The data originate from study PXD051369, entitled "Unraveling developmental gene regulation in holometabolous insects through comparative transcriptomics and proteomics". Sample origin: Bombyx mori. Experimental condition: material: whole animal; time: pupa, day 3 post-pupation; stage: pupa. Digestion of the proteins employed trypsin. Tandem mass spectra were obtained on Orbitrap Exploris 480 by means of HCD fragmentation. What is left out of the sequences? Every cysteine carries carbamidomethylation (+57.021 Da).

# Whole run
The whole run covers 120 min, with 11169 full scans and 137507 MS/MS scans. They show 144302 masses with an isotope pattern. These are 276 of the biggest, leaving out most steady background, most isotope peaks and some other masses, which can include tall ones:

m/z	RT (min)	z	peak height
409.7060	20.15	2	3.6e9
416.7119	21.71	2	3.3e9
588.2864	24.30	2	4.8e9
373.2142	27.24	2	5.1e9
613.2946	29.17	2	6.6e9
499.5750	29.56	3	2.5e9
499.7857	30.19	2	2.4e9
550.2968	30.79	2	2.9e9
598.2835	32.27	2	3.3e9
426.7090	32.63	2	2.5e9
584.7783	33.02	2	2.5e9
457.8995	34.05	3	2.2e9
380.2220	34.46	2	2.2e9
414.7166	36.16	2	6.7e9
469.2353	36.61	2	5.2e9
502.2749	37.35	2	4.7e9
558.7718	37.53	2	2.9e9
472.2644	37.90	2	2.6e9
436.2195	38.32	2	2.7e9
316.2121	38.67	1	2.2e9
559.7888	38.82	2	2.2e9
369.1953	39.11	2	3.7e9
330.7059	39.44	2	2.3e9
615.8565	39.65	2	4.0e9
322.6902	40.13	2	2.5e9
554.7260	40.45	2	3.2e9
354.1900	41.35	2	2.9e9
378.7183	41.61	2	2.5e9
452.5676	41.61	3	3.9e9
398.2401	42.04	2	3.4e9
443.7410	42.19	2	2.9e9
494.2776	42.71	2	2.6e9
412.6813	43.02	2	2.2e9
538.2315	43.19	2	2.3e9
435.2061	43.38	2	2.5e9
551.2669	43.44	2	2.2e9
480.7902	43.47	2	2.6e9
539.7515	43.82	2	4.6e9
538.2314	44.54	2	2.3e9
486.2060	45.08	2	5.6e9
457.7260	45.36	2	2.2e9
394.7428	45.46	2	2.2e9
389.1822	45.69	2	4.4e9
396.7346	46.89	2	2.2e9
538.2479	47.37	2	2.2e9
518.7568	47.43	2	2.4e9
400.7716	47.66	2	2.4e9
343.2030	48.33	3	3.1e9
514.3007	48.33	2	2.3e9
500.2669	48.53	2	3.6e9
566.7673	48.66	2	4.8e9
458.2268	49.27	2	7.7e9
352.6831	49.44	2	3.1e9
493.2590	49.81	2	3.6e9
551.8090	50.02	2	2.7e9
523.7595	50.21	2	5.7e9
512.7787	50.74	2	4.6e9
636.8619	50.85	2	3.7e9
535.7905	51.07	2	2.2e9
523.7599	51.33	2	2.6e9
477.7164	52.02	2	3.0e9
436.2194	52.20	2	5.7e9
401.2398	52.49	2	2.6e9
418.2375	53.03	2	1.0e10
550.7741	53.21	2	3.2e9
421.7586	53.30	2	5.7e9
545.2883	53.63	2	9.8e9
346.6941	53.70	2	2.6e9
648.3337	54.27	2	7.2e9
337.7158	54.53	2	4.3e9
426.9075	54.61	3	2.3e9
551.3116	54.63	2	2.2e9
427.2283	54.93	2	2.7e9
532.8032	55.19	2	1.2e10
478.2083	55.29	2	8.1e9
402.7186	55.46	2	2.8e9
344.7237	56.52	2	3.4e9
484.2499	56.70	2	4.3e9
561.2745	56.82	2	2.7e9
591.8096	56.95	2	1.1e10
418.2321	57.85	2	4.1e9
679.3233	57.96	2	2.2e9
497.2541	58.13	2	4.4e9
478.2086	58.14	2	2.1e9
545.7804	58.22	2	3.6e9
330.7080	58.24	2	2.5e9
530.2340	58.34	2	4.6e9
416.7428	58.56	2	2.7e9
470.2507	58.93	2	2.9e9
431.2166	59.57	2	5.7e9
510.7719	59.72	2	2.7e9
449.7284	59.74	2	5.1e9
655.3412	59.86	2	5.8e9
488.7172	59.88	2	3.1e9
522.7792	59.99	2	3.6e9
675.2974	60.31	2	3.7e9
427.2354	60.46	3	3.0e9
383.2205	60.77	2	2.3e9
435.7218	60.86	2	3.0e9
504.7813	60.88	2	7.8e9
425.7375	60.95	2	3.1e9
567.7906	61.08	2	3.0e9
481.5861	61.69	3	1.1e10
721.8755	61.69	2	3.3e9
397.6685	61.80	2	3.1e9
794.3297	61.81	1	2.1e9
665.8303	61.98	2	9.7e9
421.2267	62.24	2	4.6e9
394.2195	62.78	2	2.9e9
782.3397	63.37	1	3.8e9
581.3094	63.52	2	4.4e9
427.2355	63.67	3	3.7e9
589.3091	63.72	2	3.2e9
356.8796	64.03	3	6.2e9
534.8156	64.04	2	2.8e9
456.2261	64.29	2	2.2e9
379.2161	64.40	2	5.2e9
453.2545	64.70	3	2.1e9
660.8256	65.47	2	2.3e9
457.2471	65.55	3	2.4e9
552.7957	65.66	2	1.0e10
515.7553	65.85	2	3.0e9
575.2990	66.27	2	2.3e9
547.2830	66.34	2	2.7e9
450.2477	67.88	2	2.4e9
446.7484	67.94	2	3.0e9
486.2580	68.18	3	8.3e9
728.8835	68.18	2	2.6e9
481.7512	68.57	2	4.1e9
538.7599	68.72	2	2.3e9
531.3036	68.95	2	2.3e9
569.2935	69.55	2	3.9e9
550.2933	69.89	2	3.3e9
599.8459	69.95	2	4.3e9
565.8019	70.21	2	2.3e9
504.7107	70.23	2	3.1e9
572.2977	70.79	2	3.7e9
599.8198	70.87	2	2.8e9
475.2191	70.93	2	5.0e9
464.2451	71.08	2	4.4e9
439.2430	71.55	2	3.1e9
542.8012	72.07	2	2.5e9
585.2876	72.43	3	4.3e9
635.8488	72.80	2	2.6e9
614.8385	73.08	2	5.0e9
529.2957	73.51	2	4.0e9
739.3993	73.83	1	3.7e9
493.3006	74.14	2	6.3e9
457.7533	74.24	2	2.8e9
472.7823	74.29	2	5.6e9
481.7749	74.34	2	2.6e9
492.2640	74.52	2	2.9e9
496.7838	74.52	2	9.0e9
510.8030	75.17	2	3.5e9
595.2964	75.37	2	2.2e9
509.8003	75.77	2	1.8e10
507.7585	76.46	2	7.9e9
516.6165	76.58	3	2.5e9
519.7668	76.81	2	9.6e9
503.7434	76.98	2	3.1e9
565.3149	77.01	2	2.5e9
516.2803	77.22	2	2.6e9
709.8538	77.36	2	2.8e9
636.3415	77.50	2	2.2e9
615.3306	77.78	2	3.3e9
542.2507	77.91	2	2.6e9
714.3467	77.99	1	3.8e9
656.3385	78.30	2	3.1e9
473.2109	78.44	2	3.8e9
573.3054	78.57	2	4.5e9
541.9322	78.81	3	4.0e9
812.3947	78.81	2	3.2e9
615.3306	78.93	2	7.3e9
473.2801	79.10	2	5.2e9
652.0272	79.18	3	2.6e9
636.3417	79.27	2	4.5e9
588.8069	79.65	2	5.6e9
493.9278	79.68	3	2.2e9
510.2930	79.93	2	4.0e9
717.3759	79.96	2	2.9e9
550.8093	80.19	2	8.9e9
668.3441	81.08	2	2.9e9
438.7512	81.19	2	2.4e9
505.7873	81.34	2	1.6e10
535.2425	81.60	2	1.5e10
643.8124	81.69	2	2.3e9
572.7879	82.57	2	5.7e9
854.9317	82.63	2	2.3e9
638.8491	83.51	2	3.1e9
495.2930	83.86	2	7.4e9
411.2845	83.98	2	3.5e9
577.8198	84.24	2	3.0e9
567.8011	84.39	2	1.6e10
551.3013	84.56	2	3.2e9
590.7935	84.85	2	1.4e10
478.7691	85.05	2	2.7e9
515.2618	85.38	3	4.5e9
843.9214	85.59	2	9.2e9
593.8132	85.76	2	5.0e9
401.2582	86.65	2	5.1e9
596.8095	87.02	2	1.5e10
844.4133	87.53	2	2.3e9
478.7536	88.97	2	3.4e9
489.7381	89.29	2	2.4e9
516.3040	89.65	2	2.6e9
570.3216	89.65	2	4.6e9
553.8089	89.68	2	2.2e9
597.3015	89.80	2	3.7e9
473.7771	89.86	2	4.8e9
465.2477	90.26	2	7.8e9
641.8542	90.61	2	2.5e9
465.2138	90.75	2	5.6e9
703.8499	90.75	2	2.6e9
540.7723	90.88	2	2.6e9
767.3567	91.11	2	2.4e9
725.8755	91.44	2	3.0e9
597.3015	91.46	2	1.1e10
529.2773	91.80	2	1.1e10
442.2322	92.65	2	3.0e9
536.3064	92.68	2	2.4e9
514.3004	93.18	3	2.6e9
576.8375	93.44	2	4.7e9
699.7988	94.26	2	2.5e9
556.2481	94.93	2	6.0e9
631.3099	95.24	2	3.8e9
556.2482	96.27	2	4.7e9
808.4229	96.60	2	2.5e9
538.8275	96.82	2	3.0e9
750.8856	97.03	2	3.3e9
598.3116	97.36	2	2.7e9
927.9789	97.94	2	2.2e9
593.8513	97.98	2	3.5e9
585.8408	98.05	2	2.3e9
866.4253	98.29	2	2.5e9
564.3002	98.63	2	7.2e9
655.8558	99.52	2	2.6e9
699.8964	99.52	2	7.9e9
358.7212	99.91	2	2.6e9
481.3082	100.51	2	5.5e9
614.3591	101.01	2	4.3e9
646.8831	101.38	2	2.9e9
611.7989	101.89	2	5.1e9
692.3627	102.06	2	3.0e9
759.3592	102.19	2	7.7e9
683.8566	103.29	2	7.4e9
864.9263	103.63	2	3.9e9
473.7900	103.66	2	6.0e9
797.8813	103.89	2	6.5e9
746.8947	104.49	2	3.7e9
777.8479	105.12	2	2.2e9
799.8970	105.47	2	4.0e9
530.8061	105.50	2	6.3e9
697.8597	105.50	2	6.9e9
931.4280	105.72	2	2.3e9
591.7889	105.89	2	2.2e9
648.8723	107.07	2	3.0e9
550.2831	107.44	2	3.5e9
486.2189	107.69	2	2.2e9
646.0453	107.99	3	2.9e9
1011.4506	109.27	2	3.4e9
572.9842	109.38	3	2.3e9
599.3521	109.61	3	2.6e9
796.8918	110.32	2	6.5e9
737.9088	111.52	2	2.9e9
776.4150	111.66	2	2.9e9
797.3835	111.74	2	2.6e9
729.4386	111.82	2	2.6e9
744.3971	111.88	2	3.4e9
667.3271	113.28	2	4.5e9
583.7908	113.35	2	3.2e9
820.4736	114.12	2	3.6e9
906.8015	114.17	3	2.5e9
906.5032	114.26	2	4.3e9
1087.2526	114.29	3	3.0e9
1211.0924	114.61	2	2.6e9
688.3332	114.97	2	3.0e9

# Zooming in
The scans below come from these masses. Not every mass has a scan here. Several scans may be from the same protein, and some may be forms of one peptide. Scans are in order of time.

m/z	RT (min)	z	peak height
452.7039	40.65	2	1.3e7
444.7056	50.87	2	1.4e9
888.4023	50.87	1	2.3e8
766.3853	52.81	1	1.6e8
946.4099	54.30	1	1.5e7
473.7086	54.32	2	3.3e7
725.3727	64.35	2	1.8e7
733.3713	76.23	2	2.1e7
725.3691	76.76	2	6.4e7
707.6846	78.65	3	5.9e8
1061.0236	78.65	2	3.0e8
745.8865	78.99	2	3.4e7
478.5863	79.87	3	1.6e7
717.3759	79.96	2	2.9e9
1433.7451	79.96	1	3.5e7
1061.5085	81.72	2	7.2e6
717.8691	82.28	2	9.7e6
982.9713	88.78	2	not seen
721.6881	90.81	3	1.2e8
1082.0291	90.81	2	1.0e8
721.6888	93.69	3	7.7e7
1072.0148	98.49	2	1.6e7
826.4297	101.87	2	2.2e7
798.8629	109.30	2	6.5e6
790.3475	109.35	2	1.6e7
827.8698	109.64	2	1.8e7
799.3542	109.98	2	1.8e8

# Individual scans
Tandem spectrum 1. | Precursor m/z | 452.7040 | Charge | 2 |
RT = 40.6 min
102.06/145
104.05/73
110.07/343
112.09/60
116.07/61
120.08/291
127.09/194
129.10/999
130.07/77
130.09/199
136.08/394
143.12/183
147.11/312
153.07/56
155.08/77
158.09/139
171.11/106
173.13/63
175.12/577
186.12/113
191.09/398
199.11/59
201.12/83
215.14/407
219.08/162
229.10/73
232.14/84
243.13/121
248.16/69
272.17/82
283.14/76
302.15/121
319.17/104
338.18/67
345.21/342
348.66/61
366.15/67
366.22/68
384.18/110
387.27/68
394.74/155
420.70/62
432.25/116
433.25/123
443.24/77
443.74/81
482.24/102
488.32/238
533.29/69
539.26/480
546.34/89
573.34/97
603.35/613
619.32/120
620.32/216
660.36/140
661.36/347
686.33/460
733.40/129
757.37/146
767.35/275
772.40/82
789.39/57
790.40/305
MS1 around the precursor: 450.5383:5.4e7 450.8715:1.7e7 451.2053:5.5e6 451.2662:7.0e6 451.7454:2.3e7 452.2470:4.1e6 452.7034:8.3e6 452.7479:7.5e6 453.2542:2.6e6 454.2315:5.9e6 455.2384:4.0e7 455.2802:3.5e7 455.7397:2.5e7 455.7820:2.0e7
Ions assigned: 175.12 -> y1 +R, 232.14 -> y2 +G, 319.17 -> y3 +S, 482.24 -> y4 +Y, 539.26 -> y5 +G, 686.33 -> y6 +F, 757.37 -> y7 +A, 219.08 -> b2 +M[Oxidation]A, 366.15 -> b3 +F, 158.09 -> y1-NH3, 155.08 -> b2-CH4SO, 302.15 -> b3-CH4SO, 191.09 -> a2, 420.70 -> p-CH4SO^2, 104.05 -> immonium M, 112.09 -> immonium R-NH3, 120.08 -> immonium F, 136.08 -> immonium Y
Possible peptides:
1. M[Oxidation]AFGYSGR [0.99]
Protein: 30K protein 3 (H9B436)

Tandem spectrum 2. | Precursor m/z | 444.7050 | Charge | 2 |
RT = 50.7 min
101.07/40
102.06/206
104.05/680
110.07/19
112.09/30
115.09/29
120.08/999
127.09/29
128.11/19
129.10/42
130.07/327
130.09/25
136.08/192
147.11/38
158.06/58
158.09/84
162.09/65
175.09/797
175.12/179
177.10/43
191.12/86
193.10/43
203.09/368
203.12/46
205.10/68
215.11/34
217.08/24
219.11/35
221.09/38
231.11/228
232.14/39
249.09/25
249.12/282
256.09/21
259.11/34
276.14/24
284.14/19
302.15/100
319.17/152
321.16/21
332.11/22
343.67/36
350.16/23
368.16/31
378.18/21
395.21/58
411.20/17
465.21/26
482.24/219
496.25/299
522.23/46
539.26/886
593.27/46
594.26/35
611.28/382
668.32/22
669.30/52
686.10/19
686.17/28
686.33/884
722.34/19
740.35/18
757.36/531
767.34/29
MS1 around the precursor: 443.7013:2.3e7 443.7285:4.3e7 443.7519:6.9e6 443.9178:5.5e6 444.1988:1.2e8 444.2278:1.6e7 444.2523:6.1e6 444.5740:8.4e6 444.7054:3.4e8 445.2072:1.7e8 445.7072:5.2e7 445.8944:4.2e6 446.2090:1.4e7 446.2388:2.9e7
Relative to scan 1, this peptide measures about 16.00 Da lighter. Shared peaks include that scan's y1, y2, y3, y4, y5, y6 and y7. Shifted by that mass: that scan's b2 to 203.09, b3 to 350.16.
Ions assigned: 175.12 -> y1 +R, 232.14 -> y2 +G, 319.17 -> y3 +S, 482.24 -> y4 +Y, 539.26 -> y5 +G, 686.33 -> y6 +F, 343.67 -> y6^2, 757.36 -> y7 +A, 203.09 -> b2 +MA, 350.16 -> b3 +F, 158.09 -> y1-NH3, 215.11 -> y2-NH3, 302.15 -> y3-NH3, 465.21 -> y4-NH3, 522.23 -> y5-NH3, 669.30 -> y6-NH3, 175.09 -> a2, 177.10 -> internal FG-CO, 191.12 -> internal AF-CO, 193.10 -> internal GY-CO, 205.10 -> internal FG, 219.11 -> internal AF, 221.09 -> internal GY, 276.14 -> internal AFG, 368.16 -> internal FGY, 104.05 -> immonium M, 112.09 -> immonium R-NH3, 120.08 -> immonium F, 136.08 -> immonium Y
Possible peptides:
1. MAFGYSGR [0.99]
Protein: 30K protein 3 (H9B436)

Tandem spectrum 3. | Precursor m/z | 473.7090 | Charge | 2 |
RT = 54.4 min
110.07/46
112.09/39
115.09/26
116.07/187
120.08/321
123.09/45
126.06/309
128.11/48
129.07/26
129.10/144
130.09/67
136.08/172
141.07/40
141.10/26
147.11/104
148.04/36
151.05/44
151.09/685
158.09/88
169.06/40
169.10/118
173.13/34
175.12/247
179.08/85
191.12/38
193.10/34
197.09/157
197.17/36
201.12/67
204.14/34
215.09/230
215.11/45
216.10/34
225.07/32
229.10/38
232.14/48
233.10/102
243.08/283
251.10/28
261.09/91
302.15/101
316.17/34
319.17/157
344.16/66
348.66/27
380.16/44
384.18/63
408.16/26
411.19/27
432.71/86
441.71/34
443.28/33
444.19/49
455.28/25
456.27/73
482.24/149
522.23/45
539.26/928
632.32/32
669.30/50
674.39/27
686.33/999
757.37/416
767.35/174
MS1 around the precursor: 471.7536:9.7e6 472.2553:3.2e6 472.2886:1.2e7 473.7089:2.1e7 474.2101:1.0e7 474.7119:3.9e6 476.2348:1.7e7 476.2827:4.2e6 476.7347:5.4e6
Compared with scan 1, the neutral mass is about 42.01 Da heavier. Shared peaks include scan 1's y1, y2, y3, y4, y5, y6 and y7. Shifted by that mass: scan 1's b2 to 261.09, b3 to 408.16.
Ions assigned: 175.12 -> y1 +R, 232.14 -> y2 +G, 319.17 -> y3 +S, 482.24 -> y4 +Y, 539.26 -> y5 +G, 686.33 -> y6 +F, 757.37 -> y7 +A, 261.09 -> b2 +[Acetyl]-M[Oxidation]A, 408.16 -> b3 +F, 158.09 -> y1-NH3, 215.11 -> y2-NH3, 302.15 -> y3-NH3, 522.23 -> y5-NH3, 669.30 -> y6-NH3, 197.09 -> b2-CH4SO, 243.08 -> b2-H2O, 344.16 -> b3-CH4SO, 233.10 -> a2, 380.16 -> a3, 441.71 -> p-CH4SO^2, 251.10 -> internal YS, 112.09 -> immonium R-NH3, 120.08 -> immonium F, 136.08 -> immonium Y
Possible peptides:
1. [Acetyl]-M[Oxidation]AFGYSGR [0.90]
Protein: 30K protein 3 (H9B436)

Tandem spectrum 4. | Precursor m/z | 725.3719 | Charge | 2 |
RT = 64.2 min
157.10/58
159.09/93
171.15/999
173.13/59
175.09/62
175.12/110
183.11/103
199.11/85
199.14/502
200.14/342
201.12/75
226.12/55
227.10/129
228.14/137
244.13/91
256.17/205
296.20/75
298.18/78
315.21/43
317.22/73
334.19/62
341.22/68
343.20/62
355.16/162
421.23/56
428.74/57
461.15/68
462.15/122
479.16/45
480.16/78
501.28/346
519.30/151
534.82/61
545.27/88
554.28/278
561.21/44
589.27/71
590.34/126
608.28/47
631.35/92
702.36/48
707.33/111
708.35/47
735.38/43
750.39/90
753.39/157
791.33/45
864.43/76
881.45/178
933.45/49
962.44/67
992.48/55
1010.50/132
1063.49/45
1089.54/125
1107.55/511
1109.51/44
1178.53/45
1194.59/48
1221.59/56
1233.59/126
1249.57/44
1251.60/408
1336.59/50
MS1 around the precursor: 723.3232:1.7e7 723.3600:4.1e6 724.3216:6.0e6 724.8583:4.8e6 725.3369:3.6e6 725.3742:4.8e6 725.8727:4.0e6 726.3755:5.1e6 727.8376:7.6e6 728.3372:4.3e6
Ions assigned: 317.22 -> y3 +GIK, 519.30 -> y4 +W[Oxidation], 590.34 -> y5 +A, 753.39 -> y6 +Y, 881.45 -> y7 +Q, 1010.50 -> y8 +E, 1107.55 -> y9 +P, 554.28 -> y9^2, 1194.59 -> y10 +S, 1251.60 -> y11 +G, 199.14 -> b2 +VV, 256.17 -> b3 +G, 343.20 -> b4 +S, 501.28 -> y4-H2O, 864.43 -> y7-NH3, 992.48 -> y8-H2O, 1089.54 -> y9-H2O, 545.27 -> y9-H2O^2, 1233.59 -> y11-H2O, 171.15 -> a2, 315.21 -> a4, 157.10 -> internal VG, 199.11 -> internal PE-CO, 226.12 -> internal VGS-H2O, 227.10 -> internal PE, 244.13 -> internal VGS, 355.16 -> internal PEQ, 791.33 -> internal PEQYAW[Oxidation], 159.09 -> immonium W
Possible peptides:
1. VVGSPEQYAW[Oxidation]GIK [0.90]
Protein: 30K protein 3 (H9B436)

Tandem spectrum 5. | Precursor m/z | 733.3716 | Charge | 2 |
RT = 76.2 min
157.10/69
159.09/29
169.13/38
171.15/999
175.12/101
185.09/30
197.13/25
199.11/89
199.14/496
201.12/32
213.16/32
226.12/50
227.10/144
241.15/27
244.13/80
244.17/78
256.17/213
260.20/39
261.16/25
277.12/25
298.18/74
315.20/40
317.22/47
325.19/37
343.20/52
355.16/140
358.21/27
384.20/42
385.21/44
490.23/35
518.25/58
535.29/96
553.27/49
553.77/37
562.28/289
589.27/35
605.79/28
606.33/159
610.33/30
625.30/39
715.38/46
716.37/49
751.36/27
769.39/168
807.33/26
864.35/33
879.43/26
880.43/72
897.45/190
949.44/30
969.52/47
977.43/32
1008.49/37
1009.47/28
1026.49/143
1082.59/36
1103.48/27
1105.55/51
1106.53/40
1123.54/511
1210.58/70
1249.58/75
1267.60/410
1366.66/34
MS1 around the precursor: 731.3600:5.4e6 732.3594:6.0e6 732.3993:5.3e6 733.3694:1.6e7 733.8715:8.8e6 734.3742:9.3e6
Relative to scan 4, the neutral mass is about 16.00 Da heavier. Shared peaks include that scan's b2, b3, b4 and y3. Shifted by that mass: that scan's y4 to 535.29, y5 to 606.33, y6 to 769.39, y7 to 897.45, y8 to 1026.49.
Ions assigned: 260.20 -> y2 +IK, 317.22 -> y3 +G, 535.29 -> y4 +W[Dioxidation], 606.33 -> y5 +A, 769.39 -> y6 +Y, 897.45 -> y7 +Q, 1026.49 -> y8 +E, 1123.54 -> y9 +P, 562.28 -> y9^2, 1210.58 -> y10 +S, 605.79 -> y10^2, 1267.60 -> y11 +G, 1366.66 -> y12 +V, 199.14 -> b2 +VV, 256.17 -> b3 +G, 343.20 -> b4 +S, 880.43 -> y7-NH3, 1008.49 -> y8-H2O, 1009.47 -> y8-NH3, 1105.55 -> y9-H2O, 1106.53 -> y9-NH3, 553.27 -> y9-H2O^2, 553.77 -> y9-NH3^2, 1249.58 -> y11-H2O, 625.30 -> y11-H2O^2, 325.19 -> b4-H2O, 171.15 -> a2, 315.20 -> a4, 157.10 -> internal VG, 185.09 -> internal SP, 199.11 -> internal PE-CO, 226.12 -> internal VGS-H2O, 227.10 -> internal PE, 244.13 -> internal VGS, 355.16 -> internal PEQ, 807.33 -> internal PEQYAW[Dioxidation], 159.09 -> immonium W
Possible peptides:
1. VVGSPEQYAW[Dioxidation]GIK [0.90]
Protein: 30K protein 3 (H9B436)

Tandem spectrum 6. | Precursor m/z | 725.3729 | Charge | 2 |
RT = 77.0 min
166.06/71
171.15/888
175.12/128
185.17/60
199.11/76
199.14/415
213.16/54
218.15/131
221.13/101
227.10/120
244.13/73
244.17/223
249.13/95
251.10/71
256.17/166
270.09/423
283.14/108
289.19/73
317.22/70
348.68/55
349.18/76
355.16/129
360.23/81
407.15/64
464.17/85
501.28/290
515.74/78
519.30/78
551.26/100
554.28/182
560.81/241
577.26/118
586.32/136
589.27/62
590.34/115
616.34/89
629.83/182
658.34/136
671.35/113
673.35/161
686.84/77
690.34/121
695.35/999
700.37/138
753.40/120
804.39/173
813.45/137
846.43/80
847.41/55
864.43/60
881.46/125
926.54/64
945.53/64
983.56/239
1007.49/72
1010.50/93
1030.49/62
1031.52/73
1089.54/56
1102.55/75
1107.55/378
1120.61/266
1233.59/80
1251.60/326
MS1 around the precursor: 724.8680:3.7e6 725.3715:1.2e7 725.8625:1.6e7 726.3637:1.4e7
Same precursor as scan 4, but 13 min later. The peaks in common include that scan's y3, y5, y6, y7, y8, y9, y9^2 and y11.
Ions assigned: 317.22 -> y3 +GIK, 590.34 -> y5 +AW[Oxidation], 753.40 -> y6 +Y, 881.46 -> y7 +Q, 1010.50 -> y8 +E, 1107.55 -> y9 +P, 554.28 -> y9^2, 1251.60 -> y11 +GS, 199.14 -> b2 +VV, 256.17 -> b3 +G, 501.28 -> y4-H2O, 864.43 -> y7-NH3, 1089.54 -> y9-H2O, 1233.59 -> y11-H2O, 171.15 -> a2, 244.13 -> internal VGS, 355.16 -> internal PEQ, 589.27 -> internal PEQYA
Possible peptides:
1. VVGSPEQYAW[Oxidation]GIK [0.75]
Protein: 30K protein 3 (H9B436), if the peptide is right

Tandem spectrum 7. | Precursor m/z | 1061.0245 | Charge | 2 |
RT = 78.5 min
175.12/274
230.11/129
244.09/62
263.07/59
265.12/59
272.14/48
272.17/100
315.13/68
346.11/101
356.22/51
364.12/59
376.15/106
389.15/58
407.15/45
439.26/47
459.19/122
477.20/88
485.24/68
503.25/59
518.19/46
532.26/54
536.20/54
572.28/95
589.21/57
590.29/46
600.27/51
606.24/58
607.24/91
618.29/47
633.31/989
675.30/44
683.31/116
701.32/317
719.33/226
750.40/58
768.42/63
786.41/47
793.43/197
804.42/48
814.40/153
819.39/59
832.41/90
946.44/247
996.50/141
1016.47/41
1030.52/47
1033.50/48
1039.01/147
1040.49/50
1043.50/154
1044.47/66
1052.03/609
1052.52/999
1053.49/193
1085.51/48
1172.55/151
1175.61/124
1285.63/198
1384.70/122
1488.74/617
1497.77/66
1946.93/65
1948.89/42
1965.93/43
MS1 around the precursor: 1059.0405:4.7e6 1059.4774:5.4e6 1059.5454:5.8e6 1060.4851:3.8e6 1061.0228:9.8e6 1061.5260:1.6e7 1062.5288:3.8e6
Ions assigned: 175.12 -> y1 +R, 532.26 -> y4 +WGN, 633.31 -> y5 +T, 946.44 -> y8 +PTD, 793.43 -> y14^2, 996.50 -> y17^2 +YNE, 407.15 -> b3 +EYN, 536.20 -> b4 +E, 607.24 -> b5 +A, 819.39 -> b7 +LV, 1175.61 -> b10 +LSR, 1488.74 -> b13 +PTD, 1946.93 -> b17, 272.14 -> y2-NH3, 1085.51 -> y9-NH3, 1172.55 -> y10-NH3, 1285.63 -> y11-NH3, 1384.70 -> y12-NH3, 389.15 -> b3-H2O, 518.19 -> b4-H2O, 265.12 -> a2, 1052.52 -> p-NH3^2, 244.09 -> internal NE, 315.13 -> internal NEA
Possible peptides:
1. EYNEALVLSRPTDTWGNR [0.99]
Protein: 30K protein 3 (H9B436)

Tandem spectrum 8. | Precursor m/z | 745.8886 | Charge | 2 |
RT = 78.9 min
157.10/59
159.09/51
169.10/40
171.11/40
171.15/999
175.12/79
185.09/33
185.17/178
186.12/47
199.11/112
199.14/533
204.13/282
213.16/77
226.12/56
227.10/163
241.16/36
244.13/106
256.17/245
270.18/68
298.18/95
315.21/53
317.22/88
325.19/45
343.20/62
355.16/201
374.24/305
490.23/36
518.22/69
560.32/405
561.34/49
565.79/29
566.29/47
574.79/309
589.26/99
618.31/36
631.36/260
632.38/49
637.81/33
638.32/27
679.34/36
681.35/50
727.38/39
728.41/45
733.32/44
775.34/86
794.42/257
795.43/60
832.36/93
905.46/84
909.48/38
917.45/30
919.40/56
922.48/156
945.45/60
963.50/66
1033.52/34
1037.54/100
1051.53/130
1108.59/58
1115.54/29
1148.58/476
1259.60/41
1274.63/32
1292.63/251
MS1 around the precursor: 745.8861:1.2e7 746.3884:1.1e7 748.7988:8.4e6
Ions assigned: none made
Possible peptides: unidentified

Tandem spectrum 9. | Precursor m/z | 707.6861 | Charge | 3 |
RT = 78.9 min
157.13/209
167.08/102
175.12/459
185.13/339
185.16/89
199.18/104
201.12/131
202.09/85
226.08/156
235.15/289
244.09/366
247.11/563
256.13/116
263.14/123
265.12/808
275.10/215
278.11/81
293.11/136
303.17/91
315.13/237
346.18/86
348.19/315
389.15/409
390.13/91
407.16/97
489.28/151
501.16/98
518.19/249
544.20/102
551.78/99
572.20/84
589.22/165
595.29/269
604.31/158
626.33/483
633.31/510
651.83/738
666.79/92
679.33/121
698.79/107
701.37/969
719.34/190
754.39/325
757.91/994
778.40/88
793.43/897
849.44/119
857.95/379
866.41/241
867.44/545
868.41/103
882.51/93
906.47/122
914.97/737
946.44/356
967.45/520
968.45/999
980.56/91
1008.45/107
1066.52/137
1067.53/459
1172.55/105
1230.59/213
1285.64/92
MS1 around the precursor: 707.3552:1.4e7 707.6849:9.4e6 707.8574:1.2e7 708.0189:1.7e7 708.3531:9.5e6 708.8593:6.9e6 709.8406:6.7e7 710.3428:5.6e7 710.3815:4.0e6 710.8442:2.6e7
Same neutral mass as scan 7, at another charge and at about the same time. The peaks in common include scan 7's b3, y1, y5, y8 and y14^2.
Ions assigned: 175.12 -> y1 +R, 633.31 -> y5, 946.44 -> y8 +PTD, 551.78 -> y9^2 +R, 595.29 -> y10^2 +S, 651.83 -> y11^2 +L, 701.37 -> y12^2 +V, 757.91 -> y13^2 +L, 793.43 -> y14^2 +A, 857.95 -> y15^2 +E, 914.97 -> y16^2 +N, 293.11 -> b2 +EY, 407.16 -> b3 +N, 1172.55 -> y10-NH3, 1285.64 -> y11-NH3, 849.44 -> y15-NH3^2, 906.47 -> y16-NH3^2, 275.10 -> b2-H2O, 389.15 -> b3-H2O, 390.13 -> b3-NH3, 518.19 -> b4-H2O, 589.22 -> b5-H2O, 265.12 -> a2, 201.12 -> internal LS, 226.08 -> internal NE-H2O, 244.09 -> internal NE, 278.11 -> internal YN, 315.13 -> internal NEA
Possible peptides:
1. EYNEALVLSRPTDTWGNR [0.99]
Protein: 30K protein 3 (H9B436)
Probable co-eluting peptide: LAYVTFDDTNVR, 2+, precursor 707.35. Ions: 185.13 -> b2, 348.19 -> b3, 489.28 -> y4, 604.31 -> y5, 719.34 -> y6, 866.41 -> y7, 967.45 -> y8, 1066.52 -> y9

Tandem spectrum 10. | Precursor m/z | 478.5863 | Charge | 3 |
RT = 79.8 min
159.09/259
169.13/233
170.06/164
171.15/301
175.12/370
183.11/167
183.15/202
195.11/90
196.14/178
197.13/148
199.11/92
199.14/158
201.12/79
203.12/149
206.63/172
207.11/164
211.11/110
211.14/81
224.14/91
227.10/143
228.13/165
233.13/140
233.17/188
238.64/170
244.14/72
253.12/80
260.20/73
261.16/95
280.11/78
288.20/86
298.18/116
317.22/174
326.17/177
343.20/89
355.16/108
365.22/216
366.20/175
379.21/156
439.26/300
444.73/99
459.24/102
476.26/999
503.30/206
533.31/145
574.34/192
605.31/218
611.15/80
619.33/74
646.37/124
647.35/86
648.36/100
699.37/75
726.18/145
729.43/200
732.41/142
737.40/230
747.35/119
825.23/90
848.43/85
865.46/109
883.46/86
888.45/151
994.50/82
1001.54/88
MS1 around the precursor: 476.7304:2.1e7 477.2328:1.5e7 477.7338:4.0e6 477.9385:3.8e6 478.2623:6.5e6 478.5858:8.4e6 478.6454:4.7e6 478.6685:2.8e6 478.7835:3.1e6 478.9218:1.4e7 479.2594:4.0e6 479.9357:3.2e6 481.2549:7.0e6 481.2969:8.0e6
Against scan 4, this peptide measures about 15.99 Da lighter. The peaks in common include that scan's b2, b4 and y3. Shifted by that mass: scan 4's y4 to 503.30, y5 to 574.34, y6 to 737.40, y7 to 865.46, y8 to 994.50.
Ions assigned: 260.20 -> y2 +IK, 317.22 -> y3 +G, 503.30 -> y4 +W, 574.34 -> y5 +A, 737.40 -> y6 +Y, 865.46 -> y7 +Q, 994.50 -> y8 +E, 199.14 -> b2 +VV, 343.20 -> b4 +GS, 848.43 -> y7-NH3, 171.15 -> a2, 159.09 -> immonium W
Possible peptides:
1. VVGSPEQYAWGIK [0.99]
Protein: 30K protein 3 (H9B436)

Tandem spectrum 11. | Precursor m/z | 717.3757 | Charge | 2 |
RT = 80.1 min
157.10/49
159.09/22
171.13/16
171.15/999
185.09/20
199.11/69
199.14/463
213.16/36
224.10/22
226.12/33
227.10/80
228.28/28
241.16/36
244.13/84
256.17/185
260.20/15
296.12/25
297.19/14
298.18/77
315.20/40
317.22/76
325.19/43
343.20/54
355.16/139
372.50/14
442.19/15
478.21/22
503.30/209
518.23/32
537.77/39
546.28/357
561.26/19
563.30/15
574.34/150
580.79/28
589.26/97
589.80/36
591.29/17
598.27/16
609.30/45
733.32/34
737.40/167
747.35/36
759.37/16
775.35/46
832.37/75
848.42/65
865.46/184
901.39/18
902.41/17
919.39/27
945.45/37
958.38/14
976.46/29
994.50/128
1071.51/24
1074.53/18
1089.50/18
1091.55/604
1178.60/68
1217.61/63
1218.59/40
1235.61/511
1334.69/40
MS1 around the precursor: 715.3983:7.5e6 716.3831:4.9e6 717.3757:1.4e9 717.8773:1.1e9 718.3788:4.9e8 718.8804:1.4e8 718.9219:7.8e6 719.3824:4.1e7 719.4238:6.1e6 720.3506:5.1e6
Same neutral mass as scan 10, in a different charge state and at about the same time. The peaks in common include that scan's b4, y2, y3, y4, y5, y6, y7 and y8.
Ions assigned: 260.20 -> y2 +IK, 317.22 -> y3 +G, 503.30 -> y4 +W, 574.34 -> y5 +A, 737.40 -> y6 +Y, 865.46 -> y7 +Q, 994.50 -> y8 +E, 1091.55 -> y9 +P, 546.28 -> y9^2, 589.80 -> y10^2 +S, 1235.61 -> y11 +G, 199.14 -> b2 +VV, 256.17 -> b3 +G, 343.20 -> b4 +S, 848.42 -> y7-NH3, 1074.53 -> y9-NH3, 580.79 -> y10-H2O^2, 1217.61 -> y11-H2O, 1218.59 -> y11-NH3, 609.30 -> y11-H2O^2, 325.19 -> b4-H2O, 171.15 -> a2, 315.20 -> a4, 157.10 -> internal VG, 185.09 -> internal SP, 199.11 -> internal PE-CO, 226.12 -> internal VGS-H2O, 227.10 -> internal PE, 244.13 -> internal VGS, 355.16 -> internal PEQ, 442.19 -> internal SPEQ, 478.21 -> internal YAWG, 518.23 -> internal PEQY, 589.26 -> internal PEQYA, 775.35 -> internal PEQYAW, 159.09 -> immonium W
Possible peptides:
1. VVGSPEQYAWGIK [0.99]
Protein: 30K protein 3 (H9B436)

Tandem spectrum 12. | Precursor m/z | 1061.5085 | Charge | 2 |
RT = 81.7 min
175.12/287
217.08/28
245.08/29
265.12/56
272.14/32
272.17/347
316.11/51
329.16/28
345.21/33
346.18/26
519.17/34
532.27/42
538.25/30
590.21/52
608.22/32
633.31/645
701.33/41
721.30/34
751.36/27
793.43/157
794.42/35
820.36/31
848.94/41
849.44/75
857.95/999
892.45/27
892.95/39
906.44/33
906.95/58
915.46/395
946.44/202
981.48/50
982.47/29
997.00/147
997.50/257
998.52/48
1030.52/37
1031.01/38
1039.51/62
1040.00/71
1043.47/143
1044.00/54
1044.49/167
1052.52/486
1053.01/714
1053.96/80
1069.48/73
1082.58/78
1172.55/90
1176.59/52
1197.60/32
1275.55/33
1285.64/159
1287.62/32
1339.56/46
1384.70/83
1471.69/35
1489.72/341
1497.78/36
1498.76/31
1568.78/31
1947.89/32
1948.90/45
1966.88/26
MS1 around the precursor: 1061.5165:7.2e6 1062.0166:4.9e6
Against scan 9, this peptide measures about 0.97 Da heavier. Shared peaks include scan 9's y1, y5, y8, y14^2 and y15^2. Moved by the same mass, divided by the ion's charge: that scan's y16^2 to 915.46.
Ions assigned: 175.12 -> y1 +R, 532.27 -> y4 +WGN, 633.31 -> y5 +T, 946.44 -> y8 +PTD, 793.43 -> y14^2, 857.95 -> y15^2 +E, 915.46 -> y16^2 +N[Deamidated], 997.00 -> y17^2 +Y, 608.22 -> b5, 721.30 -> b6 +L, 1176.59 -> b10, 1489.72 -> b13 +PTD, 272.14 -> y2-NH3, 329.16 -> y3-NH3, 1172.55 -> y10-NH3, 1285.64 -> y11-NH3, 1384.70 -> y12-NH3, 1497.78 -> y13-NH3, 848.94 -> y15-H2O^2, 849.44 -> y15-NH3^2, 906.95 -> y16-NH3^2, 519.17 -> b4-H2O, 590.21 -> b5-H2O, 265.12 -> a2, 1052.52 -> p-H2O^2, 1053.01 -> p-NH3^2, 217.08 -> internal TD, 245.08 -> internal N[Deamidated]E, 316.11 -> internal N[Deamidated]EA, 997.50 -> y17^2 13C
Possible peptides:
1. EYN[Deamidated]EALVLSRPTDTWGNR [0.90]
Protein: 30K protein 3 (H9B436)

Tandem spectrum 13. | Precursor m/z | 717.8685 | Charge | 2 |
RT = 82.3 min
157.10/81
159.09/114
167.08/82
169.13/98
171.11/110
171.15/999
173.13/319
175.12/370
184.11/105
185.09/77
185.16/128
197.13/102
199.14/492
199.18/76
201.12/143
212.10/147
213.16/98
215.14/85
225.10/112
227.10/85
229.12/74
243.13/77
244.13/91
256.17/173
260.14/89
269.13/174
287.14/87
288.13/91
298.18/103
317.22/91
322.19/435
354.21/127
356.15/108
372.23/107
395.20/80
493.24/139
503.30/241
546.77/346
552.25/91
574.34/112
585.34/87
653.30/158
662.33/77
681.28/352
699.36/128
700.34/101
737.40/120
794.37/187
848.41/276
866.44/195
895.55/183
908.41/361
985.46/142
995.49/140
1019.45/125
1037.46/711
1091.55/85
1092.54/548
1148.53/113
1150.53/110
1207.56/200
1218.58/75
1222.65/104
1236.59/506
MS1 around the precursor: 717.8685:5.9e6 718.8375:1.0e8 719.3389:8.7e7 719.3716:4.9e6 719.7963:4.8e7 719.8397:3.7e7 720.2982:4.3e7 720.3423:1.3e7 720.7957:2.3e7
Relative to scan 10, this peptide measures about 0.99 Da heavier. The peaks in common include that scan's b2, y3, y4, y5 and y6. Shifted by that mass: that scan's y7 to 866.44, y8 to 995.49.
Ions assigned: 317.22 -> y3 +GIK, 503.30 -> y4 +W, 574.34 -> y5 +A, 737.40 -> y6 +Y, 866.44 -> y7 +Q[Deamidated], 995.49 -> y8 +E, 1092.54 -> y9 +P, 546.77 -> y9^2, 1236.59 -> y11 +GS, 199.14 -> b2 +VV, 256.17 -> b3 +G, 1218.58 -> y11-H2O, 171.15 -> a2, 244.13 -> internal VGS, 356.15 -> internal PEQ[Deamidated], 159.09 -> immonium W
Possible peptides:
1. VVGSPEQ[Deamidated]YAWGIK [0.99]
Protein: 30K protein 3 (H9B436)

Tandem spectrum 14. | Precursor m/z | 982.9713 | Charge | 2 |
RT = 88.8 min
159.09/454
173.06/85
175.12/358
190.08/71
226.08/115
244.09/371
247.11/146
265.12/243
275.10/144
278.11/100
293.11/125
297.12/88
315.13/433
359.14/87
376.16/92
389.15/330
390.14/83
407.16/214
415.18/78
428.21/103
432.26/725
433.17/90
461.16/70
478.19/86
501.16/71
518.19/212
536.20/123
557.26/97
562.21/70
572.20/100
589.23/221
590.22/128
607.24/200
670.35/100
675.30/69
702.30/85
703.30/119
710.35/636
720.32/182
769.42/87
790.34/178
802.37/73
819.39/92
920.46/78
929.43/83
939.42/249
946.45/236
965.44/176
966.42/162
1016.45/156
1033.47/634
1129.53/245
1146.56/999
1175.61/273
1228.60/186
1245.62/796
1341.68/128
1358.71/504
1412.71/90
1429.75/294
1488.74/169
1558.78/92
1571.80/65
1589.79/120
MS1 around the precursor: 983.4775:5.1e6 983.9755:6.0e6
Relative to scan 7, the neutral mass is about 156.11 Da lighter. The peaks in common include scan 7's b3, b4, b5, b7, b10 and b13. Shifted by that mass: that scan's y4 to 376.16 (y3 here), y8 to 790.34 (y7 here).
Ions assigned: 190.08 -> y2 +GN, 376.16 -> y3 +W, 790.34 -> y7, 946.45 -> y8 +R, 1033.47 -> y9 +S, 1146.56 -> y10 +L, 1245.62 -> y11 +V, 1358.71 -> y12 +L, 1429.75 -> y13 +A, 1558.78 -> y14 +E, 293.11 -> b2 +EY, 407.16 -> b3 +N, 536.20 -> b4 +E, 607.24 -> b5 +A, 720.32 -> b6 +L, 819.39 -> b7 +V, 1175.61 -> b10 +LSR, 1488.74 -> b13 +PTD, 1589.79 -> b14 +T, 173.06 -> y2-NH3, 359.14 -> y3-NH3, 1016.45 -> y9-NH3, 1129.53 -> y10-NH3, 1228.60 -> y11-NH3, 1341.68 -> y12-NH3, 1412.71 -> y13-NH3, 275.10 -> b2-H2O, 389.15 -> b3-H2O, 518.19 -> b4-H2O, 589.23 -> b5-H2O, 702.30 -> b6-H2O, 703.30 -> b6-NH3, 802.37 -> b7-NH3, 265.12 -> a2, 226.08 -> internal NE-H2O, 244.09 -> internal NE, 278.11 -> internal YN, 297.12 -> internal NEA-H2O, 315.13 -> internal NEA, 428.21 -> internal NEAL, 478.19 -> internal YNEA, 159.09 -> immonium W
Possible peptides:
1. EYNEALVLSRPTDTWGN [0.99]
Protein: 30K protein 3 (H9B436)

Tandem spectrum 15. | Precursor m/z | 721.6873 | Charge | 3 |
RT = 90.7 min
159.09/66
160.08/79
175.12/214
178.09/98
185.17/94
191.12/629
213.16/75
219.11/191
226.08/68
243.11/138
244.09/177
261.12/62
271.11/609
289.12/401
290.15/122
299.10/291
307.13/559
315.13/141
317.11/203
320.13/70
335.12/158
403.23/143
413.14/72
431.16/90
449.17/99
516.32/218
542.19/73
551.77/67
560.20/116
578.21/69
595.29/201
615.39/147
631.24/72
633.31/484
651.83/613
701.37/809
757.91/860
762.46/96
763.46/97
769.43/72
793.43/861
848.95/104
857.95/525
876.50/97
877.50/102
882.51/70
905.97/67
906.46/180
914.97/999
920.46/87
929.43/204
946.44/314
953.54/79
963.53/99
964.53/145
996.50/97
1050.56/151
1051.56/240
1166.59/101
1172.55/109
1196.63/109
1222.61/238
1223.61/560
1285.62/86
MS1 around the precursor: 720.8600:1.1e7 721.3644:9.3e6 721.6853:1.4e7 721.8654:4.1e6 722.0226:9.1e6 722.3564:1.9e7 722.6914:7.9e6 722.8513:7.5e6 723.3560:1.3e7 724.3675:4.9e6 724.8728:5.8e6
Against scan 9, this peptide measures about 42.00 Da heavier. Shared peaks include that scan's y9^2, y10^2, y11^2, y12^2, y13^2, y14^2, y15^2 and y16^2. Shifted by that mass: that scan's b2 to 335.12, b3 to 449.17.
Ions assigned: 175.12 -> y1 +R, 633.31 -> y5, 946.44 -> y8 +PTD, 551.77 -> y9^2 +R, 595.29 -> y10^2 +S, 651.83 -> y11^2 +L, 701.37 -> y12^2 +V, 757.91 -> y13^2 +L, 793.43 -> y14^2 +A, 857.95 -> y15^2 +E, 914.97 -> y16^2 +N, 996.50 -> y17^2 +Y, 335.12 -> b2 +[Acetyl]-EY, 449.17 -> b3 +N, 578.21 -> b4 +E, 1172.55 -> y10-NH3, 1285.62 -> y11-NH3, 848.95 -> y15-H2O^2, 905.97 -> y16-H2O^2, 906.46 -> y16-NH3^2, 317.11 -> b2-H2O, 431.16 -> b3-H2O, 560.20 -> b4-H2O, 631.24 -> b5-H2O, 307.13 -> a2, 185.17 -> internal LV-CO, 213.16 -> internal LV, 226.08 -> internal NE-H2O, 244.09 -> internal NE, 315.13 -> internal NEA, 159.09 -> immonium W
Possible peptides:
1. [Acetyl]-EYNEALVLSRPTDTWGNR [0.75]
Protein: 30K protein 3 (H9B436), if the peptide is right

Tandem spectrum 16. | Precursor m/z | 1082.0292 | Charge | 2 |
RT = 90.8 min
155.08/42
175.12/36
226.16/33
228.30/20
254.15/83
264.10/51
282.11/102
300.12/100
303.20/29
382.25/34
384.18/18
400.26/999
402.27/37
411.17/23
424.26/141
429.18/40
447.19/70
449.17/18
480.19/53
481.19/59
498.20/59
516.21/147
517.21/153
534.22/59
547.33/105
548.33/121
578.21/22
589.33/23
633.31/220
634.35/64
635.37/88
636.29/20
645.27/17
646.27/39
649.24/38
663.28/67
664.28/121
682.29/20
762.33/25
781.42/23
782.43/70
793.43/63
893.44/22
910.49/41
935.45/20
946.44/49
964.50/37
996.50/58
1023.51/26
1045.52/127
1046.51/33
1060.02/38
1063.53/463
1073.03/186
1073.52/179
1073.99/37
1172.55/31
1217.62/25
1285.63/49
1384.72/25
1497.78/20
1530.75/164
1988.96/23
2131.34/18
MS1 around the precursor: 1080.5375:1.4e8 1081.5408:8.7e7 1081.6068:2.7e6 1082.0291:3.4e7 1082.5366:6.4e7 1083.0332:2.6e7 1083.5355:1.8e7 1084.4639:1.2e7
Ions assigned: 175.12 -> y1 +R, 633.31 -> y5, 946.44 -> y8 +PTD, 793.43 -> y14^2, 996.50 -> y17^2 +YNE, 449.17 -> b3 +[Acetyl]-EYN, 578.21 -> b4 +E, 649.24 -> b5 +A, 762.33 -> b6 +L, 1217.62 -> b10, 1530.75 -> b13 +PTD, 1988.96 -> b17, 1172.55 -> y10-NH3, 1285.63 -> y11-NH3, 1384.72 -> y12-NH3, 1497.78 -> y13-NH3, 1073.03 -> p-H2O^2, 1073.52 -> p-NH3^2
Possible peptides:
1. [Acetyl]-EYNEALVLSRPTDTWGNR [0.40]
Protein: 30K protein 3 (H9B436), if the peptide is right

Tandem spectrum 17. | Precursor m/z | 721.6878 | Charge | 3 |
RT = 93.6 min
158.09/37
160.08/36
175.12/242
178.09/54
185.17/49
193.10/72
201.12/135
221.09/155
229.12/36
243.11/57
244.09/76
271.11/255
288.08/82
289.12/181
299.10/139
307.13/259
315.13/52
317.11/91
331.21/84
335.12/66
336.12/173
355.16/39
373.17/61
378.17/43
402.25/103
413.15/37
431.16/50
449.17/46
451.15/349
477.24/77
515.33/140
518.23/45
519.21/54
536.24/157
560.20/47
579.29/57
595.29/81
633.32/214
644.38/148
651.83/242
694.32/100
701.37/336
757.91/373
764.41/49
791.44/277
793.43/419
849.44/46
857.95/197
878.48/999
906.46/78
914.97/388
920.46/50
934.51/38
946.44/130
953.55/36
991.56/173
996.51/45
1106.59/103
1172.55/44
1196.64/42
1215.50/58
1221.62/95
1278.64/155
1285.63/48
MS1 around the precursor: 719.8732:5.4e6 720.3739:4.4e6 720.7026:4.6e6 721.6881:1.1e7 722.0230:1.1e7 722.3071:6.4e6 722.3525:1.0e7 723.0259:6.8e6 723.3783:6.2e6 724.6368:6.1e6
Relative to scan 9, this peptide measures about 42.01 Da heavier. Shared peaks include that scan's y8, y10^2, y11^2, y12^2, y13^2, y14^2, y15^2 and y16^2. Moved by the same mass: scan 9's b2 to 335.12, b3 to 449.17.
Ions assigned: 175.12 -> y1 +R, 633.32 -> y5, 946.44 -> y8 +PTD, 595.29 -> y10^2 +SR, 651.83 -> y11^2 +L, 701.37 -> y12^2 +V, 757.91 -> y13^2 +L, 793.43 -> y14^2 +A, 857.95 -> y15^2 +E, 914.97 -> y16^2 +N, 996.51 -> y17^2 +Y, 335.12 -> b2 +[Acetyl]-EY, 449.17 -> b3 +N, 158.09 -> y1-NH3, 1172.55 -> y10-NH3, 1285.63 -> y11-NH3, 849.44 -> y15-NH3^2, 906.46 -> y16-NH3^2, 317.11 -> b2-H2O, 431.16 -> b3-H2O, 560.20 -> b4-H2O, 307.13 -> a2, 201.12 -> internal LS, 244.09 -> internal NE, 315.13 -> internal NEA
Possible peptides:
1. [Acetyl]-EYNEALVLSRPTDTWGNR [0.80]
Protein: 30K protein 3 (H9B436), if the peptide is right

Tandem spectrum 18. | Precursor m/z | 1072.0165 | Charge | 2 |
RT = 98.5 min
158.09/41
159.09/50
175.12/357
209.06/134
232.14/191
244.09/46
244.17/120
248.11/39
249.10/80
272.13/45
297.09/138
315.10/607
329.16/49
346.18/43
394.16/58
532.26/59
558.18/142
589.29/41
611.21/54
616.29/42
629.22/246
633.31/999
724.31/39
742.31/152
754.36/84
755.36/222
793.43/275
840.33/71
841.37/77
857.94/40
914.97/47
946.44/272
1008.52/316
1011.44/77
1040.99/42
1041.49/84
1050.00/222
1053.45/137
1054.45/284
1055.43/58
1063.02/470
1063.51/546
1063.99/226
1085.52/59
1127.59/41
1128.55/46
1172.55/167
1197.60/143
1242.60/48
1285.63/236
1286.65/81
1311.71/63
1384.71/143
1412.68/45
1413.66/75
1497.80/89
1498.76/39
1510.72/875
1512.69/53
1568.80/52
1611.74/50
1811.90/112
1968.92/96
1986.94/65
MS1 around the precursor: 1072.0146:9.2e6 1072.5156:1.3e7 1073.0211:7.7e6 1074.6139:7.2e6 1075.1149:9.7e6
Relative to scan 9, the neutral mass is about 21.98 Da heavier. Recurring here: that scan's y1, y5, y8, y14^2, y15^2 and y16^2. Moved by the same mass: scan 9's b2 to 315.10.
Ions assigned: 175.12 -> y1 +R, 346.18 -> y3 +GN, 532.26 -> y4 +W, 633.31 -> y5 +T, 946.44 -> y8 +PTD, 793.43 -> y14^2, 857.94 -> y15^2 +E, 914.97 -> y16^2 +N, 315.10 -> b2 +E[Cation:Na]Y, 558.18 -> b4 +NE, 629.22 -> b5 +A, 742.31 -> b6 +L, 841.37 -> b7 +V, 1041.49 -> b9 +LS, 1197.60 -> b10 +R, 1510.72 -> b13 +PTD, 1611.74 -> b14 +T, 1968.92 -> b17 +WGN, 158.09 -> y1-NH3, 272.13 -> y2-NH3, 329.16 -> y3-NH3, 616.29 -> y5-NH3, 1085.52 -> y9-NH3, 1172.55 -> y10-NH3, 1285.63 -> y11-NH3, 1384.71 -> y12-NH3, 1497.80 -> y13-NH3, 1568.80 -> y14-NH3, 1811.90 -> y16-NH3, 297.09 -> b2-H2O, 611.21 -> b5-H2O, 1063.02 -> p-H2O^2, 1063.51 -> p-NH3^2, 244.09 -> internal NE, 159.09 -> immonium W
Possible peptides:
1. EYNEALVLSRPTDTWGNR with a sodium ion in place of a proton (+21.982 Da); the site is not settled [0.90]
Protein: 30K protein 3 (H9B436)

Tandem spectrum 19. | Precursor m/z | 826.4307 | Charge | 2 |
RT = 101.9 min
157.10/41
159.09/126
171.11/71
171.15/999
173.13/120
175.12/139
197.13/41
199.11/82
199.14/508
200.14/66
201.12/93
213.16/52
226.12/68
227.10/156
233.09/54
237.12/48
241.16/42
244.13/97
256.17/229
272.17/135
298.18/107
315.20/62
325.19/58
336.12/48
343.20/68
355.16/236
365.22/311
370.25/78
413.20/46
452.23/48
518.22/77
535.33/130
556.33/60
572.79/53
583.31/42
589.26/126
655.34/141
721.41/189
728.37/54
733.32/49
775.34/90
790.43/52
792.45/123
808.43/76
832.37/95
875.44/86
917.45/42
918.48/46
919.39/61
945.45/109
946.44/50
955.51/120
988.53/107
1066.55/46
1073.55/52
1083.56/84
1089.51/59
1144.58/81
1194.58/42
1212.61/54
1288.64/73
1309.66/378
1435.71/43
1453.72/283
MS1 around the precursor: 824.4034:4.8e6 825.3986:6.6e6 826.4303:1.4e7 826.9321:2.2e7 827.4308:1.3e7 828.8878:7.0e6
Against scan 10, the neutral mass is about 218.11 Da heavier. The peaks in common include scan 10's b2 and b4. Moved by the same mass: that scan's y3 to 535.33 (y5 here), y4 to 721.41 (y6 here), y5 to 792.45 (y7 here), y6 to 955.51 (y8 here), y7 to 1083.56 (y9 here).
Ions assigned: 237.12 -> y2 +AF, 365.22 -> y3 +K, 535.33 -> y5 +GI, 721.41 -> y6 +W, 792.45 -> y7 +A, 955.51 -> y8 +Y, 1083.56 -> y9 +Q, 1212.61 -> y10 +E, 1309.66 -> y11 +P, 655.34 -> y11^2, 1453.72 -> y13 +GS, 199.14 -> b2 +VV, 256.17 -> b3 +G, 343.20 -> b4 +S, 1066.55 -> y9-NH3, 1435.71 -> y13-H2O, 325.19 -> b4-H2O, 171.15 -> a2, 315.20 -> a4, 157.10 -> internal VG, 171.11 -> internal GI, 199.11 -> internal PE-CO, 200.14 -> internal KA, 226.12 -> internal VGS-H2O, 227.10 -> internal PE, 244.13 -> internal VGS, 355.16 -> internal PEQ, 370.25 -> internal GIKA, 518.22 -> internal PEQY, 589.26 -> internal PEQYA, 775.34 -> internal PEQYAW, 159.09 -> immonium W
Possible peptides:
1. VVGSPEQYAWGIKAF [0.99]
Protein: 30K protein 3 (H9B436)

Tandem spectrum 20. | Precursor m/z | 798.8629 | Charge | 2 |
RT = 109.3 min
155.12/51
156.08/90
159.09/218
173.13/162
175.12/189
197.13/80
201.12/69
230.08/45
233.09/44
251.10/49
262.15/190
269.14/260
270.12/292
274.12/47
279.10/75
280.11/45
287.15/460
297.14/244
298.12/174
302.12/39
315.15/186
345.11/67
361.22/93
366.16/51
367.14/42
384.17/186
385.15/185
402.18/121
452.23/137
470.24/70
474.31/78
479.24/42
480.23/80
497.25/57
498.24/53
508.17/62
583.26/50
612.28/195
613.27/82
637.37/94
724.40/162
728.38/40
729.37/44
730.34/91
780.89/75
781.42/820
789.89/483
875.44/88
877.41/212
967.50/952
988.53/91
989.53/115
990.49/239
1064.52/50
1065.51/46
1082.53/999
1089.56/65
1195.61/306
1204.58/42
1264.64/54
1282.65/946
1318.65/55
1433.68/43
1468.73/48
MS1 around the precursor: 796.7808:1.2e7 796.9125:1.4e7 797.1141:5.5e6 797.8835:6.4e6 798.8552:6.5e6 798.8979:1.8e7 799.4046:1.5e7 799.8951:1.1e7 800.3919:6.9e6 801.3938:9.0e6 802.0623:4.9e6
Ions assigned: 175.12 -> y1 +R, 452.23 -> y3 +YN, 583.26 -> y4 +M, 730.34 -> y5 +F, 877.41 -> y6 +F, 990.49 -> y7 +L, 1089.56 -> y8 +V, 1204.58 -> y9 +D, 1318.65 -> y10 +N, 1433.68 -> y11 +D, 279.10 -> b2 +YD, 508.17 -> b4 +ND, 251.10 -> a2
Possible peptides:
1. YDNDVLFFMYNR [0.90]
Protein: 30K protein 3 (H9B436)
Probable co-eluting peptide: QWSIDWGSYLVSR, 2+, precursor 798.90. Ions: 262.15 -> y2, 315.15 -> b2, 361.22 -> y3, 402.18 -> b3, 474.31 -> y4, 637.37 -> y5, 724.40 -> y6, 781.42 -> y7, 967.50 -> y8, 1082.53 -> y9, 1195.61 -> y10, 1282.65 -> y11, 1468.73 -> y12

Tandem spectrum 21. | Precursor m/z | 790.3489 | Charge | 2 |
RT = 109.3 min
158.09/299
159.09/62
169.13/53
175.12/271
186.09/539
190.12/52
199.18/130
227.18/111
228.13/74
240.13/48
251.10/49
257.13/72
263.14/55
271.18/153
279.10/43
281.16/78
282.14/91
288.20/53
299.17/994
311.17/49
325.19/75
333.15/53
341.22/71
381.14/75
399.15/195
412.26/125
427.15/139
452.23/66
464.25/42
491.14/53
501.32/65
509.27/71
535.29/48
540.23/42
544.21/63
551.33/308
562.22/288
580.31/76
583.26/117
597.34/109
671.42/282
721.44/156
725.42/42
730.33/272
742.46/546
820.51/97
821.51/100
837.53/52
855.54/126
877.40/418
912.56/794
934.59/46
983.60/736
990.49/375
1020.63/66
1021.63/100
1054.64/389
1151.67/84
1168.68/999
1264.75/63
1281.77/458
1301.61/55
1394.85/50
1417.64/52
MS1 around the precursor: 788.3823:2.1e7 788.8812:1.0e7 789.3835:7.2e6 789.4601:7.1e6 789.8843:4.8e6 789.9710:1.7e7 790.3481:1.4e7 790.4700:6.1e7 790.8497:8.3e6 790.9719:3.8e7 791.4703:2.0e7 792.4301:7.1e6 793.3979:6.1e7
Compared with scan 20, the neutral mass is about 17.03 Da lighter. Recurring here: that scan's b2, y1, y3, y4, y5, y6 and y7. Shifted by that mass: scan 20's b4 to 491.14, y10 to 1301.61.
Ions assigned: 175.12 -> y1 +R, 452.23 -> y3 +YN, 583.26 -> y4 +M, 730.33 -> y5 +F, 877.40 -> y6 +F, 990.49 -> y7 +L, 1301.61 -> y10 +N[Ammonia-loss]DV, 279.10 -> b2 +YD, 491.14 -> b4 +N[Ammonia-loss]D, 158.09 -> y1-NH3, 251.10 -> a2
Possible peptides:
1. YDN[Ammonia-loss]DVLFFMYNR [0.70]
Protein: 30K protein 3 (H9B436), if the peptide is right

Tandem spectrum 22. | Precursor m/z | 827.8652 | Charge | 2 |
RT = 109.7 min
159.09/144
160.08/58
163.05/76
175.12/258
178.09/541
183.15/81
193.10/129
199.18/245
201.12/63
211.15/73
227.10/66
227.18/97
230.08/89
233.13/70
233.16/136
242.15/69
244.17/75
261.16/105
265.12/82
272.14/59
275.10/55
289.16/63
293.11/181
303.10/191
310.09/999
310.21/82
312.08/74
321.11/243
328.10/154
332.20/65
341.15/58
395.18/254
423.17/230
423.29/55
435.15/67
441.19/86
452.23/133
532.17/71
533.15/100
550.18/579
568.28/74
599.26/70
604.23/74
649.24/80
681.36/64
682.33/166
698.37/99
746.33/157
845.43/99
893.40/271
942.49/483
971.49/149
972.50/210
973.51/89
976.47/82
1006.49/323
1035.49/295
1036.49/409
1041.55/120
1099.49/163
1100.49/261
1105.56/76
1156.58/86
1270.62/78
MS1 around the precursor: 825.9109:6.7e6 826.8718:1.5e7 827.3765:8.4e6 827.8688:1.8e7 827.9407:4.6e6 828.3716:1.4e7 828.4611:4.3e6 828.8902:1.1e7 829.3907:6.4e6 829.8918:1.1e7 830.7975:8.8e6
Ions assigned: 175.12 -> y1 +R, 289.16 -> y2 +N, 452.23 -> y3 +Y, 599.26 -> y4 +M[Oxidation], 746.33 -> y5 +F, 893.40 -> y6 +F, 1006.49 -> y7 +L, 1105.56 -> y8 +V, 321.11 -> b2 +[Acetyl]-YD, 435.15 -> b3 +N, 550.18 -> b4 +D, 272.14 -> y2-NH3, 682.33 -> y5-CH4SO, 942.49 -> y7-CH4SO, 1041.55 -> y8-CH4SO, 1156.58 -> y9-CH4SO, 1270.62 -> y10-CH4SO, 303.10 -> b2-H2O, 532.17 -> b4-H2O, 533.15 -> b4-NH3, 178.09 -> a1, 293.11 -> a2
Possible peptides:
1. [Acetyl]-YDNDVLFFM[Oxidation]YNR [0.85]
Protein: 30K protein 3 (H9B436)

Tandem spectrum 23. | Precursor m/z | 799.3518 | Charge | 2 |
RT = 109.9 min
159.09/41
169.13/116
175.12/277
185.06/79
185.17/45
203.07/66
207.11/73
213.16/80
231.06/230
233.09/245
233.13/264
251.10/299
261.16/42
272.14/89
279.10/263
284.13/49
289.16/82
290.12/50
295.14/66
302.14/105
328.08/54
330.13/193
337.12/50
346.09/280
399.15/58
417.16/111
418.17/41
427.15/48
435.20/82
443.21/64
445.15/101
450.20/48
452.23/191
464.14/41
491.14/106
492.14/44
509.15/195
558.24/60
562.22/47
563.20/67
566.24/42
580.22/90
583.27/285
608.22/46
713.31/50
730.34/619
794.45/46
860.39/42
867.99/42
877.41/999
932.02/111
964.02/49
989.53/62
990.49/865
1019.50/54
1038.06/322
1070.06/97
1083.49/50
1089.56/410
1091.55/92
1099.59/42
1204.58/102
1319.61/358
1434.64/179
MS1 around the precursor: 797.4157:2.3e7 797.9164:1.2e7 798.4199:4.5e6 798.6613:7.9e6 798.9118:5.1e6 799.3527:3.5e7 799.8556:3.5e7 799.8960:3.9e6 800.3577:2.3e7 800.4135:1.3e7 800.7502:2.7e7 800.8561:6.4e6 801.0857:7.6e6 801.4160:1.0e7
Against scan 20, the neutral mass is about 0.98 Da heavier. Recurring here: scan 20's y1, y3, y4, y5, y6, y7, y8 and y9. Moved by the same mass: that scan's b4 to 509.15, y10 to 1319.61, y11 to 1434.64.
Ions assigned: 175.12 -> y1 +R, 289.16 -> y2 +N, 452.23 -> y3 +Y, 583.27 -> y4 +M, 730.34 -> y5 +F, 877.41 -> y6 +F, 990.49 -> y7 +L, 1089.56 -> y8 +V, 1204.58 -> y9 +D, 1319.61 -> y10 +N[Deamidated], 1434.64 -> y11 +D, 279.10 -> b2 +YD, 509.15 -> b4 +N[Deamidated]D, 608.22 -> b5 +V, 272.14 -> y2-NH3, 435.20 -> y3-NH3, 566.24 -> y4-NH3, 713.31 -> y5-NH3, 491.14 -> b4-H2O, 251.10 -> a2, 580.22 -> a5, 185.17 -> internal VL-CO, 203.07 -> internal DN[Deamidated]-CO, 213.16 -> internal VL, 231.06 -> internal DN[Deamidated], 261.16 -> internal LF, 295.14 -> internal FF, 330.13 -> internal N[Deamidated]DV, 346.09 -> internal DN[Deamidated]D, 443.21 -> internal N[Deamidated]DVL
Possible peptides:
1. YDN[Deamidated]DVLFFMYNR [0.99]
Protein: 30K protein 3 (H9B436)

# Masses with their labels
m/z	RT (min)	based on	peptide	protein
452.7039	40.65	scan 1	M[Oxidation]AFGYSGR	30K protein 3 (H9B436)
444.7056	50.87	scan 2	MAFGYSGR	30K protein 3 (H9B436)
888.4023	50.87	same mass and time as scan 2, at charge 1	MAFGYSGR	30K protein 3 (H9B436)
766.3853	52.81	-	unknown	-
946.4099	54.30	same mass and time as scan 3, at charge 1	[Acetyl]-M[Oxidation]AFGYSGR	30K protein 3 (H9B436)
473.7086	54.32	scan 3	[Acetyl]-M[Oxidation]AFGYSGR	30K protein 3 (H9B436)
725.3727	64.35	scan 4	VVGSPEQYAW[Oxidation]GIK	30K protein 3 (H9B436)
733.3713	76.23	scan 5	VVGSPEQYAW[Dioxidation]GIK	30K protein 3 (H9B436)
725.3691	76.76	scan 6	VVGSPEQYAW[Oxidation]GIK (uncertain)	30K protein 3 (H9B436), if the peptide is right
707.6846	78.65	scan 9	EYNEALVLSRPTDTWGNR	30K protein 3 (H9B436)
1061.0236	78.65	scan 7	EYNEALVLSRPTDTWGNR	30K protein 3 (H9B436)
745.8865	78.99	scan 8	unknown	-
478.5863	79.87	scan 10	VVGSPEQYAWGIK	30K protein 3 (H9B436)
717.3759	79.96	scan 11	VVGSPEQYAWGIK	30K protein 3 (H9B436)
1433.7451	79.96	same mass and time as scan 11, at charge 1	VVGSPEQYAWGIK	30K protein 3 (H9B436)
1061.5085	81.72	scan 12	EYN[Deamidated]EALVLSRPTDTWGNR	30K protein 3 (H9B436)
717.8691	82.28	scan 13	VVGSPEQ[Deamidated]YAWGIK	30K protein 3 (H9B436)
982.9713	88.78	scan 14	EYNEALVLSRPTDTWGN	30K protein 3 (H9B436)
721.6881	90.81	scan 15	[Acetyl]-EYNEALVLSRPTDTWGNR (uncertain)	30K protein 3 (H9B436), if the peptide is right
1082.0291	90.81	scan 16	[Acetyl]-EYNEALVLSRPTDTWGNR (only a guess)	30K protein 3 (H9B436), if the peptide is right
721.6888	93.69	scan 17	[Acetyl]-EYNEALVLSRPTDTWGNR (uncertain)	30K protein 3 (H9B436), if the peptide is right
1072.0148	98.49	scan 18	EYNEALVLSRPTDTWGNR + a sodium ion in place of a proton (+21.982 Da) (site open)	30K protein 3 (H9B436)
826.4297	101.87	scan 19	VVGSPEQYAWGIKAF	30K protein 3 (H9B436)
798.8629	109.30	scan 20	YDNDVLFFMYNR	30K protein 3 (H9B436)
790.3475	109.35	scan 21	YDN[Ammonia-loss]DVLFFMYNR (uncertain)	30K protein 3 (H9B436), if the peptide is right
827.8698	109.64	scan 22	[Acetyl]-YDNDVLFFM[Oxidation]YNR	30K protein 3 (H9B436)
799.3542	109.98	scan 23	YDN[Deamidated]DVLFFMYNR	30K protein 3 (H9B436)

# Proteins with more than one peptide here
- Scans 1, 2, 3, 4, 5, 7, 9, 10, 11, 12, 13, 14, 18, 19, 20, 22 and 23: 6 peptides of 30K protein 3 (H9B436). These scans cover residues 203-255 of its 255 residues. Scans 6, 15, 16, 17 and 21 may belong here too.